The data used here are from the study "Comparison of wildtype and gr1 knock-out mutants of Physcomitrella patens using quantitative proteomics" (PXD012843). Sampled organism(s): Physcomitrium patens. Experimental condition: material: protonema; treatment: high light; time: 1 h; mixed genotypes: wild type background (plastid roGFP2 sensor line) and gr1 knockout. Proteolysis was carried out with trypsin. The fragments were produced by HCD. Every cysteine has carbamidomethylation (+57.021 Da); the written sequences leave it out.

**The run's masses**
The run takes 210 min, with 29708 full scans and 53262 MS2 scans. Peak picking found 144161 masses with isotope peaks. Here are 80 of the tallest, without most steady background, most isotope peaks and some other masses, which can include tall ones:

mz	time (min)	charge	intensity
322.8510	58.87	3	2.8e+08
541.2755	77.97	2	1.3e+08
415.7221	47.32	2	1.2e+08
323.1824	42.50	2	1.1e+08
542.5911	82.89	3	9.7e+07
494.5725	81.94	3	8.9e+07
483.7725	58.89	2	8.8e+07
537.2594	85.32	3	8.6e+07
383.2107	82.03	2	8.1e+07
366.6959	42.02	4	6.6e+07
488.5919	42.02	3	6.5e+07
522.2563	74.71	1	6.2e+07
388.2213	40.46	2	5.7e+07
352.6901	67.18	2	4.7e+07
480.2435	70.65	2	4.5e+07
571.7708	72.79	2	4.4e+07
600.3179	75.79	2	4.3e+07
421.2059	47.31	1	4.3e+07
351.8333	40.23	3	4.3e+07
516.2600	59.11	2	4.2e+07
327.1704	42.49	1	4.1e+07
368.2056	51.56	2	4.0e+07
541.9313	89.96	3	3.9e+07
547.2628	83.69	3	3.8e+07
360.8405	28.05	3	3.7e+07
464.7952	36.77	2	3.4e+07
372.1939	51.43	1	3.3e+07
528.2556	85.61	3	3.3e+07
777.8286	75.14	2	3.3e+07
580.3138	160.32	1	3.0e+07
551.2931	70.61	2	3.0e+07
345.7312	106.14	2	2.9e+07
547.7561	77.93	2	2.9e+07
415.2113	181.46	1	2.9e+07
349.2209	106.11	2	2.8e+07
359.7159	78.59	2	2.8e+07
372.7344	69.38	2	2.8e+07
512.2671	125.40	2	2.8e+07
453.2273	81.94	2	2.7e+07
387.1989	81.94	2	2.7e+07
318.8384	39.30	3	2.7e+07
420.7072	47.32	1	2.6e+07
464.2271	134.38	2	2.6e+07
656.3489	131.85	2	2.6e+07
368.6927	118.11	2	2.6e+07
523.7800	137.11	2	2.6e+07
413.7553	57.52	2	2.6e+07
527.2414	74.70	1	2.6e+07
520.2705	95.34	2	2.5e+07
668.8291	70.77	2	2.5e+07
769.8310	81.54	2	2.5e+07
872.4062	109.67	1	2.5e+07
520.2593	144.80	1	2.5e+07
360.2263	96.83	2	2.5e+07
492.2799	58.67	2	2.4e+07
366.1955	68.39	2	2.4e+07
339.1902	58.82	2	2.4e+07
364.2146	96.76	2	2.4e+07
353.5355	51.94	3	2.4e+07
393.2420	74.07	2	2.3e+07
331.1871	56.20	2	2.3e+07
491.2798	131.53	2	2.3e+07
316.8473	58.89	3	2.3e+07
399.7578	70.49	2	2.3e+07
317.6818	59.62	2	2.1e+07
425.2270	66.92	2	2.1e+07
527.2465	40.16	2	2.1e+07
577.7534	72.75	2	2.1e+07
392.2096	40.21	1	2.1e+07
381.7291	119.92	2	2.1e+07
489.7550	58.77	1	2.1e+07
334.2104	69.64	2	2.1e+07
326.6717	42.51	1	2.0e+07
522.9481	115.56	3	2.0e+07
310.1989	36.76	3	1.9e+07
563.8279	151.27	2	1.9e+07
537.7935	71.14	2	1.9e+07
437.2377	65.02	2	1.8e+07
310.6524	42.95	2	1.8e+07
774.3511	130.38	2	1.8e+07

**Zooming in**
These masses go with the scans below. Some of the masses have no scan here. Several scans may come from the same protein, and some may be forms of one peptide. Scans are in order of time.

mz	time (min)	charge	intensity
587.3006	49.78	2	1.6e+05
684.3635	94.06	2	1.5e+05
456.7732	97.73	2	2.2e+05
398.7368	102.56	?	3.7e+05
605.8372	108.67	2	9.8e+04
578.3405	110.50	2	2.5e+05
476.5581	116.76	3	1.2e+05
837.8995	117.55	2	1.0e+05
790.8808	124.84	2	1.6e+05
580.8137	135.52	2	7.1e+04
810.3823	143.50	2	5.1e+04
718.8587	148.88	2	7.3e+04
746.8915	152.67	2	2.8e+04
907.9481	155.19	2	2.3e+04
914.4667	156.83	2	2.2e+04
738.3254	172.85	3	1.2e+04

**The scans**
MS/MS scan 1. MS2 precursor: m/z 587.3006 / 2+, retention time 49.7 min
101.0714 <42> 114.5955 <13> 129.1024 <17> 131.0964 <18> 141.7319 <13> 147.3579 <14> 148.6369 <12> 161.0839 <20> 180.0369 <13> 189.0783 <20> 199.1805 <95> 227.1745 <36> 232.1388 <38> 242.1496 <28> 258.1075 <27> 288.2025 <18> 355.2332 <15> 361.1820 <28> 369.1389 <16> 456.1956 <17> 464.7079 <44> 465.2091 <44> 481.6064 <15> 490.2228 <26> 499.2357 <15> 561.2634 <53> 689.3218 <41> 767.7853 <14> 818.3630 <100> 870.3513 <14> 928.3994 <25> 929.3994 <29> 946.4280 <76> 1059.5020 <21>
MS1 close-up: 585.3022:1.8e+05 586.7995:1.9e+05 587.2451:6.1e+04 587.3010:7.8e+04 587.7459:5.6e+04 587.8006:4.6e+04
Possible peptides:
1) ILQEQAEEGR selected as M+1 (firm, 99%)
Source protein: DJ-1/PfpI domain-containing protein (LOC112286082, A0A7I3ZVH9)
Peak assignments: [(101.0714, "imm Q"), (199.1805, "a2"), (227.1745, "b2"), (232.1388, "y2"), (242.1496, "int LQ"), (258.1075, "int QE"), (355.2332, "b3"), (361.1820, "y3"), (464.7079, "y8-18^2+"), (465.2091, "y8-18^2+ isotope"), (490.2228, "y4"), (561.2634, "y5"), (689.3218, "y6"), (818.3630, "y7"), (928.3994, "y8-18"), (929.3994, "y8-17"), (946.4280, "y8"), (1059.5020, "y9")]

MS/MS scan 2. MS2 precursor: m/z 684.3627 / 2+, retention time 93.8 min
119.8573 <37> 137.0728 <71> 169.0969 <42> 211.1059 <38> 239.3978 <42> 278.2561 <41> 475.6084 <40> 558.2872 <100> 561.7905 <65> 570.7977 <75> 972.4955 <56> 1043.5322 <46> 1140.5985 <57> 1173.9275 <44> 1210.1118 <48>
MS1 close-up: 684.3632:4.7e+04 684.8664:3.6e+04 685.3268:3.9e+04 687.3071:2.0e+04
Possible peptides:
1) INPATELAPAENK (good, 90%)
Source protein: DJ-1/PfpI domain-containing protein (LOC112286082, A0A7I3ZVH9)
Peak assignments: [(169.0969, "int PA"), (211.1059, "b2-17"), (558.2872, "y5"), (561.7905, "y11-18^2+"), (570.7977, "y11^2+"), (972.4955, "y9"), (1043.5322, "y10"), (1140.5985, "y11")]

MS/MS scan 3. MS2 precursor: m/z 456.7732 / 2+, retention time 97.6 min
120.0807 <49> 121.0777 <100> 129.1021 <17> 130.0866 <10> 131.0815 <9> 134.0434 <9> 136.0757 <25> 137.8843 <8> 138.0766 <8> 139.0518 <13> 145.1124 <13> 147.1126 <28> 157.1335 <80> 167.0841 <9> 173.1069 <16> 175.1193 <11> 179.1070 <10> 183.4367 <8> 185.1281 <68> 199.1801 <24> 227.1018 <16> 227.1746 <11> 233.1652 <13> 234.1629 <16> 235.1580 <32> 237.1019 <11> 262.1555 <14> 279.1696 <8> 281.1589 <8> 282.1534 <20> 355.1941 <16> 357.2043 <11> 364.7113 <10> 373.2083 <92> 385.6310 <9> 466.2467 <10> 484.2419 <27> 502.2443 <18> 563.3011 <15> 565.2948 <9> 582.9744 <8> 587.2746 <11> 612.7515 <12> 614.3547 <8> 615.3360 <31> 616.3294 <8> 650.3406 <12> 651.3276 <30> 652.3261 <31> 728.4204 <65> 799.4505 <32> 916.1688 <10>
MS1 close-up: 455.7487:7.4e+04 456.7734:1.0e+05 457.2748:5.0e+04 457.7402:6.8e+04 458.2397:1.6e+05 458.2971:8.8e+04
Possible peptides:
1) LALIEPEK (firm, 99%)
Source protein: Cullin-associated NEDD8-dissociated protein 1 (LOC112281383, A0A7I4DP24)
Peak assignments: [(129.1021, "y1-18"), (130.0866, "y1-17"), (147.1126, "y1"), (157.1335, "a2"), (185.1281, "b2"), (199.1801, "int LI-28"), (227.1018, "int EP"), (227.1746, "int LI"), (355.1941, "y3-18"), (364.7113, "y6^2+"), (373.2083, "y3"), (484.2419, "y4-18"), (502.2443, "y4"), (615.3360, "y5"), (728.4204, "y6"), (799.4505, "y7")]

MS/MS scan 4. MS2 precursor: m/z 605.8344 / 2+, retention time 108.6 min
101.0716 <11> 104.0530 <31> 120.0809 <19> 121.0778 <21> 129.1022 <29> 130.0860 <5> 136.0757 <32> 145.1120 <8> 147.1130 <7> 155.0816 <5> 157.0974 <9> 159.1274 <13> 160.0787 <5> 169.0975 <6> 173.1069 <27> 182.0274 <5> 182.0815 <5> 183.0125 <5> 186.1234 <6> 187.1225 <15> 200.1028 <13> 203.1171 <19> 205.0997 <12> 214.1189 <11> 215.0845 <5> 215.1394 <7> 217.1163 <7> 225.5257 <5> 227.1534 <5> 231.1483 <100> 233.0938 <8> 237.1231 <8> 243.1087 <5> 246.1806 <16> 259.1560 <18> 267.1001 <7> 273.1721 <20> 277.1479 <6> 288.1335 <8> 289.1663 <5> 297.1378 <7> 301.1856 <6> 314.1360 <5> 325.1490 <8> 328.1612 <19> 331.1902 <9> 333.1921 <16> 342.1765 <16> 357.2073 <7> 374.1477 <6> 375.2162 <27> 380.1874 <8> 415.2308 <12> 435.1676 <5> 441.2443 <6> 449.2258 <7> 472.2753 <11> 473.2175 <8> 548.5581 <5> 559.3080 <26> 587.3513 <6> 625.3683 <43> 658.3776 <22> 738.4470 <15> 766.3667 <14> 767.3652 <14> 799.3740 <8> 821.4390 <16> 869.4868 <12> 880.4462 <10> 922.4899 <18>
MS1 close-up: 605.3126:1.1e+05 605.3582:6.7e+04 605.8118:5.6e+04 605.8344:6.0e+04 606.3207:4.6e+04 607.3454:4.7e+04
Possible peptides:
1) VNQMLPIGGPGK (firm, 99%)
Source protein: Divinyl chlorophyllide a 8-vinyl-reductase, chloroplastic (LOC112284586, A9SY59)
Peak assignments: [(101.0716, "imm Q"), (104.0530, "imm M"), (129.1022, "y1-18"), (130.0860, "y1-17"), (147.1130, "y1"), (186.1234, "a2"), (214.1189, "b2"), (301.1856, "y3"), (325.1490, "b3-17"), (342.1765, "b3"), (415.2308, "y5"), (473.2175, "b4"), (625.3683, "y7"), (738.4470, "y8"), (869.4868, "y9")]

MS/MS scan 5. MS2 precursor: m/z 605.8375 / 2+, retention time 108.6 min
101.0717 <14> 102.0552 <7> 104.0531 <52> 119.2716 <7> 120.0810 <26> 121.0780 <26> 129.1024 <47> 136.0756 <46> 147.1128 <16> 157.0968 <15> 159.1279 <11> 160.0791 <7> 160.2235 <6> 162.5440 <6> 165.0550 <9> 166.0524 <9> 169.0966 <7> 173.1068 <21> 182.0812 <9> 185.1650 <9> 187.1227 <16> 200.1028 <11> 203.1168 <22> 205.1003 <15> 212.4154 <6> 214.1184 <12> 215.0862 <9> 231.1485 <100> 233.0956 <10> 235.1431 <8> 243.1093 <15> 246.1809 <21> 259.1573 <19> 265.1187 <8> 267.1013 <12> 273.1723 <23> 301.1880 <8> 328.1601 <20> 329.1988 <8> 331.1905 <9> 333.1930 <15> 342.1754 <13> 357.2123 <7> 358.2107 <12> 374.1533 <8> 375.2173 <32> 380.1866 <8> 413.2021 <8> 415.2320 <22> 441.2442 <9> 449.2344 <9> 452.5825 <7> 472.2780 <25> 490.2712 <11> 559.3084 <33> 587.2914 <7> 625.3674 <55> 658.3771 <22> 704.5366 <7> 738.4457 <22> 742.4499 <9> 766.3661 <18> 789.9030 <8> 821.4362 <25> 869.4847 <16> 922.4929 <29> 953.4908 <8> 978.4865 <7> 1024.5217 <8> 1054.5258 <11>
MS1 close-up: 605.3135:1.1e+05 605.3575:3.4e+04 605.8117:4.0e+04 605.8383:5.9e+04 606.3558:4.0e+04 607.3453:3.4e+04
The same precursor as scan 4 and at about the same time. Shared peaks include that scan's b2, b3, y1, y3, y5, y7, y8 and y9.
Possible peptides:
1) VNQMLPIGGPGK (firm, 99%)
Source protein: Divinyl chlorophyllide a 8-vinyl-reductase, chloroplastic (LOC112284586, A9SY59)
Peak assignments: [(101.0717, "imm Q"), (104.0531, "imm M"), (129.1024, "y1-18"), (147.1128, "y1"), (214.1184, "b2"), (301.1880, "y3"), (342.1754, "b3"), (358.2107, "y4"), (415.2320, "y5"), (625.3674, "y7"), (738.4457, "y8"), (869.4847, "y9")]

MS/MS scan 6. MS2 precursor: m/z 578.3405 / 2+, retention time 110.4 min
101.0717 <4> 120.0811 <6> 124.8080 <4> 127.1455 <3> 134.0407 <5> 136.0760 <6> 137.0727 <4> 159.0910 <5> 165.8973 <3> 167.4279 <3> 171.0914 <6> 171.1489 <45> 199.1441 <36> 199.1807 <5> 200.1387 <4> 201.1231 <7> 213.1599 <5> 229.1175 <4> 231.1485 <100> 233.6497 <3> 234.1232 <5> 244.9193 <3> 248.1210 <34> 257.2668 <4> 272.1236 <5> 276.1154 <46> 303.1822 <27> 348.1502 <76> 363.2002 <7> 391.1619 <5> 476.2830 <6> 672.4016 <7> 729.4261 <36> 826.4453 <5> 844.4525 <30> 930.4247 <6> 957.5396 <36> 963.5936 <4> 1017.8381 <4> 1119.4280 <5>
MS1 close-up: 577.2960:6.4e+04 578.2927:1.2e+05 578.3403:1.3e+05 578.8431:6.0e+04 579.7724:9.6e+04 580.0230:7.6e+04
Possible peptides:
1) VVIDGPVITSR (firm, 99%)
Source protein: DJ-1/PfpI domain-containing protein (LOC112286082, A0A7I3ZVH9)
Peak assignments: [(171.1489, "a2"), (199.1441, "b2"), (363.2002, "y3"), (476.2830, "y4"), (672.4016, "y6"), (729.4261, "y7"), (826.4453, "y8-18"), (844.4525, "y8"), (957.5396, "y9")]

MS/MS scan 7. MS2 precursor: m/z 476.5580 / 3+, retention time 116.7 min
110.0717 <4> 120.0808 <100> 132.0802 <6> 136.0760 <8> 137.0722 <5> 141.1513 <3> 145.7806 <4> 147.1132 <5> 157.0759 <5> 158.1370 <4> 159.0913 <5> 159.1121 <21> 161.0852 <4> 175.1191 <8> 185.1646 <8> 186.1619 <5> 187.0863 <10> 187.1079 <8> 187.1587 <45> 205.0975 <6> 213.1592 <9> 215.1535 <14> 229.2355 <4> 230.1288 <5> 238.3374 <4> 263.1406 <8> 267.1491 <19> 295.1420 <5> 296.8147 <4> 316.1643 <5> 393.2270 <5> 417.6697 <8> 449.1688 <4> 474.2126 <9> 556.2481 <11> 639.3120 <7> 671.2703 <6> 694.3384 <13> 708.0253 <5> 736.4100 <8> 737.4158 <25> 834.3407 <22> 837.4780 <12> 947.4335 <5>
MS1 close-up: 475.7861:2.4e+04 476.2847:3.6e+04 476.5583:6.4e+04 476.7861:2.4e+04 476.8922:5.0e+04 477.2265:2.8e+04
Possible peptides:
1) FFSVIYDHEDR (firm, 99%)
Source protein: Outer envelope pore protein 37, chloroplastic (LOC112279953, A0A2K1KT38)
Peak assignments: [(110.0717, "imm H"), (120.0808, "imm F"), (136.0760, "imm Y"), (159.1121, "int SV-28"), (175.1191, "y1"), (185.1646, "int VI-28"), (187.1079, "int SV"), (213.1592, "int VI"), (267.1491, "a2"), (295.1420, "b2"), (417.6697, "y6^2+"), (474.2126, "y7^2+"), (556.2481, "y4"), (671.2703, "y5"), (834.3407, "y6"), (947.4335, "y7")]

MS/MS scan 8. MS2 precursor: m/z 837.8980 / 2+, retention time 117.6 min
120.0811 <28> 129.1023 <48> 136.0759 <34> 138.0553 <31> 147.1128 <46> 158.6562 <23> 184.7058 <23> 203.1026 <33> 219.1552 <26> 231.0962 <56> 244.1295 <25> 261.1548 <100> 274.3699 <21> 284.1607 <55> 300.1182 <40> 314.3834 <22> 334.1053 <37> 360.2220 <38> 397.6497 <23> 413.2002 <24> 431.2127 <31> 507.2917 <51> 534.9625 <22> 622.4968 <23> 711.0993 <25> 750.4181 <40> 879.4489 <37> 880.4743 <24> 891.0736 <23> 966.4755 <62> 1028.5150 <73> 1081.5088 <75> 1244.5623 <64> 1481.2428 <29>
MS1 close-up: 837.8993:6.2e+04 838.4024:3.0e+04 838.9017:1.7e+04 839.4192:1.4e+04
Possible peptides:
1) LSTEYDSEGSVFVNK (firm, 99%)
Source protein: Outer envelope pore protein 37, chloroplastic (LOC112279953, A0A2K1KT38)
Peak assignments: [(120.0811, "imm F"), (129.1023, "y1-18"), (136.0759, "imm Y"), (147.1128, "y1"), (203.1026, "int TE-28"), (231.0962, "int TE"), (244.1295, "y2-17"), (261.1548, "y2"), (284.1607, "b3-18"), (360.2220, "y3"), (413.2002, "b4-18"), (431.2127, "b4"), (507.2917, "y4"), (750.4181, "y7"), (879.4489, "y8"), (966.4755, "y9"), (1081.5088, "y10"), (1244.5623, "y11")]

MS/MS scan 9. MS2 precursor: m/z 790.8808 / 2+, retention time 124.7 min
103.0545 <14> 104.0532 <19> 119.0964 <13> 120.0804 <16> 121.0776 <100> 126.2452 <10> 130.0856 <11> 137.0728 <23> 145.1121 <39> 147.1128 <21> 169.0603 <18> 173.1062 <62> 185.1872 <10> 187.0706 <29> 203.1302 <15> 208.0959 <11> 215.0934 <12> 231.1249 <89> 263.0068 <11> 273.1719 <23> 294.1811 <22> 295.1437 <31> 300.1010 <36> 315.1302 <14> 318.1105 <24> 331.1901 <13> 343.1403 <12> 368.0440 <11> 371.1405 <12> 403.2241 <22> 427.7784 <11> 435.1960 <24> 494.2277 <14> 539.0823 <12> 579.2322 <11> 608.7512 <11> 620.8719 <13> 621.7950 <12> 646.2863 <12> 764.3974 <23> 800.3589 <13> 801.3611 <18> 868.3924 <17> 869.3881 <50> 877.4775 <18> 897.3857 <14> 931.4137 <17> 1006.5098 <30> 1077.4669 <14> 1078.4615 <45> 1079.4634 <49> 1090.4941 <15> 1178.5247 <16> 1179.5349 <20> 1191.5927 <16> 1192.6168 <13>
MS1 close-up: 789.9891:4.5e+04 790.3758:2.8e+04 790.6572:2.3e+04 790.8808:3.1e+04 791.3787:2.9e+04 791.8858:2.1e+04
Possible peptides:
1) EGMAGQELGDQAVFK selected as M+1 (firm, 99%)
Source protein: Divinyl chlorophyllide a 8-vinyl-reductase, chloroplastic (LOC112284586, A9SY59)
Peak assignments: [(104.0532, "imm M"), (120.0804, "imm F"), (130.0856, "y1-17"), (147.1128, "y1"), (169.0603, "b2-18"), (187.0706, "b2"), (294.1811, "y2"), (300.1010, "b3-18"), (315.1302, "int GQE"), (318.1105, "b3"), (371.1405, "b4-18"), (764.3974, "y7"), (877.4775, "y8"), (1006.5098, "y9"), (1191.5927, "y11")]

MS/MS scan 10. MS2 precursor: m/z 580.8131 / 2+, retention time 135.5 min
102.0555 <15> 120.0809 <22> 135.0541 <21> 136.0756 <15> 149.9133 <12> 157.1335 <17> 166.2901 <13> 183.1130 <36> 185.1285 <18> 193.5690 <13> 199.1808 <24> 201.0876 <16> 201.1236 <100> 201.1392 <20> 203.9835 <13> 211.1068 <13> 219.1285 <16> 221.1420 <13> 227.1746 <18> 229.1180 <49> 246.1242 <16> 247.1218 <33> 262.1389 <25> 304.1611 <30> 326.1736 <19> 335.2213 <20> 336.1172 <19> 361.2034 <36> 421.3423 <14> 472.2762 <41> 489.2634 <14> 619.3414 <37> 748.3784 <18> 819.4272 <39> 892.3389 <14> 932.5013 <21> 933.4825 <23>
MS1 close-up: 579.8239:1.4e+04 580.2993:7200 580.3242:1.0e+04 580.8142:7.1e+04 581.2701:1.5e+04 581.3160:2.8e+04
Possible peptides:
1) EVLAEFPIDK (firm, 99%)
Source protein: Uncharacterized protein (LOC112290514, A0A2K1JMS4)
Peak assignments: [(102.0555, "a1"), (120.0809, "imm F"), (157.1335, "int LA-28"), (185.1285, "int LA"), (201.0876, "int AE"), (201.1236, "a2"), (211.1068, "b2-18"), (229.1180, "b2"), (262.1389, "y2"), (472.2762, "y4"), (619.3414, "y5"), (748.3784, "y6"), (819.4272, "y7"), (932.5013, "y8")]

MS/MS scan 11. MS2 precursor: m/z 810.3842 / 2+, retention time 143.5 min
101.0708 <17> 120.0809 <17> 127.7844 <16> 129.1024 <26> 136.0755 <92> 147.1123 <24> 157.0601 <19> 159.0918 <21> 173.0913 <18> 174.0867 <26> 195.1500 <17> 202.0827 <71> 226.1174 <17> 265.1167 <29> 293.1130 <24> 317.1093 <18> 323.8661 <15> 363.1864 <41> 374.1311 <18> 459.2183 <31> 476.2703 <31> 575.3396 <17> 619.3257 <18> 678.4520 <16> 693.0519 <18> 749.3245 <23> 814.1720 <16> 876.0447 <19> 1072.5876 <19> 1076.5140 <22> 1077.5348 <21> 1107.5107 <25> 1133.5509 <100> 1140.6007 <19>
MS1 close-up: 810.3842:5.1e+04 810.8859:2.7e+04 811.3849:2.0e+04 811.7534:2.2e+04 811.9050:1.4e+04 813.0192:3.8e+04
Possible peptides:
1) NSDGLGGEWEVLSEK (firm, 99%)
Source protein: Uncharacterized protein (LOC112290514, A0A2K1JMS4)
Peak assignments: [(129.1024, "y1-18"), (147.1123, "y1"), (159.0918, "imm W"), (174.0867, "a2"), (202.0827, "b2"), (317.1093, "b3"), (363.1864, "y3"), (374.1311, "b4"), (476.2703, "y4"), (575.3396, "y5"), (1076.5140, "y9"), (1133.5509, "y10")]

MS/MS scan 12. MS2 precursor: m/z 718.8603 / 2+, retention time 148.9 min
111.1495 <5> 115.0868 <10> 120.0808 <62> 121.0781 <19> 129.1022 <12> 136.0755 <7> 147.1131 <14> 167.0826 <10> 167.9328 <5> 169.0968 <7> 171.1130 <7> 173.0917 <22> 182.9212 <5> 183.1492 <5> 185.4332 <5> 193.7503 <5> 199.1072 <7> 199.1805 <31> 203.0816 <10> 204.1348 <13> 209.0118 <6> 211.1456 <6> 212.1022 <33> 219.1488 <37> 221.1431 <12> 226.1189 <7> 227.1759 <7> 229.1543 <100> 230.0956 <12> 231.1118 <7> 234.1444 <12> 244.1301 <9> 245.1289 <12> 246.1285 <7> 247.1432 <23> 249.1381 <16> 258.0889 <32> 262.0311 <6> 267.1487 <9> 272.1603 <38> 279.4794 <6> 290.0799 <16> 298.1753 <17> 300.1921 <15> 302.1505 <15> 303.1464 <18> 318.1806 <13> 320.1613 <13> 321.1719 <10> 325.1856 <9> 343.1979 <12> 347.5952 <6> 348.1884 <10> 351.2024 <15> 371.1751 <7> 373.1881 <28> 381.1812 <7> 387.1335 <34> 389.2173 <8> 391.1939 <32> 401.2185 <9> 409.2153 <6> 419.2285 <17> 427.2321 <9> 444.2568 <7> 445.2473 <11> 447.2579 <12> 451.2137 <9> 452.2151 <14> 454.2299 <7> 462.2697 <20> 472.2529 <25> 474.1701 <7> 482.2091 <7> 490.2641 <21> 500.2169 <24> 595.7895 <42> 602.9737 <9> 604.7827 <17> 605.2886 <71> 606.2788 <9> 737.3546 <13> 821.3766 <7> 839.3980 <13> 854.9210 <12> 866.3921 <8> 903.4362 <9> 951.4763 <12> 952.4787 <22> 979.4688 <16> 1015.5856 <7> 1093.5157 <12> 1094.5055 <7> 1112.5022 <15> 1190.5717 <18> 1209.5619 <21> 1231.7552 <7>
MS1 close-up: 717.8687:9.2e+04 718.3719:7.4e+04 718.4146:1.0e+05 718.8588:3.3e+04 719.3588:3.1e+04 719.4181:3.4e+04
Possible peptides:
1) VFPNLEDAAEFGK (firm, 99%)
Source protein: Divinyl chlorophyllide a 8-vinyl-reductase, chloroplastic (LOC112284586, A9SY59)
Peak assignments: [(120.0808, "imm F"), (129.1022, "y1-18"), (147.1131, "y1"), (204.1348, "y2"), (219.1488, "a2"), (247.1432, "b2"), (303.1464, "y6-17^2+"), (325.1856, "int PNL"), (351.2024, "y3"), (454.2299, "int PNLE"), (472.2529, "int FPNL"), (595.7895, "y11^2+"), (605.2886, "y6-17"), (737.3546, "y7"), (866.3921, "y8"), (979.4688, "y9"), (1093.5157, "y10"), (1190.5717, "y11")]

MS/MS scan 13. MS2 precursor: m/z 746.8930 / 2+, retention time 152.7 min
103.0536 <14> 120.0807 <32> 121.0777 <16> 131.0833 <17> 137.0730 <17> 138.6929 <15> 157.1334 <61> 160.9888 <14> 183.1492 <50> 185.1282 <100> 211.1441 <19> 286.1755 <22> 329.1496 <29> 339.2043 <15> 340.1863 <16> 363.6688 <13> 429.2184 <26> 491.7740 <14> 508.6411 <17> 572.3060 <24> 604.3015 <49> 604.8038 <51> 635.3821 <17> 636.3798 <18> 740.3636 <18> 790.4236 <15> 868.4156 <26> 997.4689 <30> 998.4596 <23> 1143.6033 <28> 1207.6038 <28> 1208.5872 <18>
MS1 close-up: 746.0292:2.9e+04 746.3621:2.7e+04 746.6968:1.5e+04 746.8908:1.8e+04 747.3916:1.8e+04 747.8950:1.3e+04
Possible peptides:
1) ALTPLEQGEM[Oxidation]LFK (good, 90%)
Source protein: Divinyl chlorophyllide a 8-vinyl-reductase, chloroplastic (LOC112284586, A9SY59)
Peak assignments: [(120.0807, "imm F"), (157.1334, "a2"), (183.1492, "int PL-28"), (185.1282, "b2"), (211.1441, "int PL"), (286.1755, "b3"), (340.1863, "int PLE"), (572.3060, "y10-64^2+"), (604.3015, "y10^2+"), (604.8038, "y10^2+ isotope"), (740.3636, "y6"), (868.4156, "y7"), (997.4689, "y8"), (1143.6033, "y10-64"), (1207.6038, "y10")]

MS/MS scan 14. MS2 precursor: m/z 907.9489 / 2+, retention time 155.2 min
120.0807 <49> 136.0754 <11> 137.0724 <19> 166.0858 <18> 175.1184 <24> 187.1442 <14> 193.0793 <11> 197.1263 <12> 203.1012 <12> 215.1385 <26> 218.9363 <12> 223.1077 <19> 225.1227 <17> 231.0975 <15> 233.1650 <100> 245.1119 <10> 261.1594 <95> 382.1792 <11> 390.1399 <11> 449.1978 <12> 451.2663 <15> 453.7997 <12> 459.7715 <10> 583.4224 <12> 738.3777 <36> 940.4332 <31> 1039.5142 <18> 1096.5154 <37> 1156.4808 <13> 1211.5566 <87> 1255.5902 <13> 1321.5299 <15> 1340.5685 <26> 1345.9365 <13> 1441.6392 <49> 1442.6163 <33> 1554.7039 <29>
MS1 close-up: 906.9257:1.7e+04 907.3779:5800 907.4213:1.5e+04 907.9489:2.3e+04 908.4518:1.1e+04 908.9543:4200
Possible peptides:
1) FIITEN[Deamidated]GVSDATDYIR (firm, 99%)
Source protein: Uncharacterized protein (LOC112290514, A0A2K1JMS4)
Peak assignments: [(120.0807, "imm F"), (136.0754, "imm Y"), (175.1184, "y1"), (187.1442, "int IT-28"), (197.1263, "int IT-18"), (203.1012, "int TE-28"), (215.1385, "int IT"), (231.0975, "int TE"), (233.1650, "a2"), (261.1594, "b2"), (451.2663, "y3"), (738.3777, "y6"), (940.4332, "y8"), (1039.5142, "y9"), (1096.5154, "y10"), (1211.5566, "y11"), (1441.6392, "y13")]

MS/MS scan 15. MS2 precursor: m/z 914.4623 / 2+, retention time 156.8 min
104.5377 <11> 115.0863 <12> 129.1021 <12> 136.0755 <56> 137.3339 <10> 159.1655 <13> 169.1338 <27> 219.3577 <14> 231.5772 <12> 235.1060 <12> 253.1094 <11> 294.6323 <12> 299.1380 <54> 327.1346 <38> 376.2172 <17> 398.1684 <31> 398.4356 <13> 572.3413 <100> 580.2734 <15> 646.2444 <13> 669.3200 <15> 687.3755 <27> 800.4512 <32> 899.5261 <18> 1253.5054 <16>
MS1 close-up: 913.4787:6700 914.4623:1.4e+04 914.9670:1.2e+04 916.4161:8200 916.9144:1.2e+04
Possible peptides:
1) YYAAESMLVLDPVTQK (good, 90%)
Source protein: Divinyl chlorophyllide a 8-vinyl-reductase, chloroplastic (LOC112284586, A9SY59)
Peak assignments: [(129.1021, "y1-18"), (136.0755, "imm Y"), (235.1060, "int YA"), (299.1380, "a2"), (327.1346, "b2"), (376.2172, "y3"), (398.1684, "b3"), (572.3413, "y5"), (687.3755, "y6"), (800.4512, "y7"), (899.5261, "y8")]

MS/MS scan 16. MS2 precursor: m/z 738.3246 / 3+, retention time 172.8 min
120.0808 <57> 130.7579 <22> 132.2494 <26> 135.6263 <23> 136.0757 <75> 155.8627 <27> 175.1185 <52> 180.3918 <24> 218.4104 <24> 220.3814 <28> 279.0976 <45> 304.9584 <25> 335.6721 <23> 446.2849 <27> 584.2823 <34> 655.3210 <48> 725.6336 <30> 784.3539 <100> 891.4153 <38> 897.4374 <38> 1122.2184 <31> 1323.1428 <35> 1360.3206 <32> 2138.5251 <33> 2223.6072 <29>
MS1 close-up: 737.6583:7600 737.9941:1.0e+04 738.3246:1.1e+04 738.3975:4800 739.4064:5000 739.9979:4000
Possible peptides:
1) YDADATPGYGSDTLEAFFDR selected as M+2 (good, 90%)
Source protein: Divinyl chlorophyllide a 8-vinyl-reductase, chloroplastic (LOC112284586, A9SY59)
Peak assignments: [(120.0808, "imm F"), (136.0757, "imm Y"), (175.1185, "y1"), (279.0976, "b2"), (584.2823, "y4"), (655.3210, "y5"), (784.3539, "y6"), (897.4374, "y7")]

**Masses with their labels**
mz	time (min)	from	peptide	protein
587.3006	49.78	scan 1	ILQEQAEEGR selected as M+1	DJ-1/PfpI domain-containing protein (A0A7I3ZVH9)
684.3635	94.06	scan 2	INPATELAPAENK	DJ-1/PfpI domain-containing protein (A0A7I3ZVH9)
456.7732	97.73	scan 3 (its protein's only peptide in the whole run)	LALIEPEK	Cullin-associated NEDD8-dissociated protein 1 (A0A7I4DP24) (rests on one peptide)
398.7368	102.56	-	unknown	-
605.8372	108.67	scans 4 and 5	VNQMLPIGGPGK	Divinyl chlorophyllide a 8-vinyl-reductase, chloroplastic (A9SY59)
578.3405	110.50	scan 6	VVIDGPVITSR	DJ-1/PfpI domain-containing protein (A0A7I3ZVH9)
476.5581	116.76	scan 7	FFSVIYDHEDR	Outer envelope pore protein 37, chloroplastic (A0A2K1KT38)
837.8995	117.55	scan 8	LSTEYDSEGSVFVNK	Outer envelope pore protein 37, chloroplastic (A0A2K1KT38)
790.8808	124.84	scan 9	EGMAGQELGDQAVFK selected as M+1	Divinyl chlorophyllide a 8-vinyl-reductase, chloroplastic (A9SY59)
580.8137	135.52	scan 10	EVLAEFPIDK	Uncharacterized protein (A0A2K1JMS4)
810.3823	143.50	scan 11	NSDGLGGEWEVLSEK	Uncharacterized protein (A0A2K1JMS4)
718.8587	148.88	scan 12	VFPNLEDAAEFGK	Divinyl chlorophyllide a 8-vinyl-reductase, chloroplastic (A9SY59)
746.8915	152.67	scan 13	ALTPLEQGEM[Oxidation]LFK	Divinyl chlorophyllide a 8-vinyl-reductase, chloroplastic (A9SY59)
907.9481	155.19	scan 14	FIITEN[Deamidated]GVSDATDYIR	Uncharacterized protein (A0A2K1JMS4)
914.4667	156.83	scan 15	YYAAESMLVLDPVTQK	Divinyl chlorophyllide a 8-vinyl-reductase, chloroplastic (A9SY59)
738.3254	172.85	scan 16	YDADATPGYGSDTLEAFFDR selected as M+2	Divinyl chlorophyllide a 8-vinyl-reductase, chloroplastic (A9SY59)

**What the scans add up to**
- Scans 1, 2 and 6: 3 peptides of DJ-1/PfpI domain-containing protein (LOC112286082, A0A7I3ZVH9). These scans cover residues 10-22, 313-322 and 366-376 of its 410 residues.
- Scans 4, 5, 9, 12, 13, 15 and 16: 6 peptides of Divinyl chlorophyllide a 8-vinyl-reductase, chloroplastic (LOC112284586, A9SY59). These scans cover residues 309-333, 362-374, 378-413 and 417-431 of its 432 residues.
- Scans 7 and 8: 2 peptides of Outer envelope pore protein 37, chloroplastic (LOC112279953, A0A2K1KT38). These scans cover residues 24-38 and 73-83 of its 308 residues.
- Scans 10, 11 and 14: 3 peptides of Uncharacterized protein (LOC112290514, A0A2K1JMS4). These scans cover residues 49-58, 156-170 and 563-578 of its 750 residues.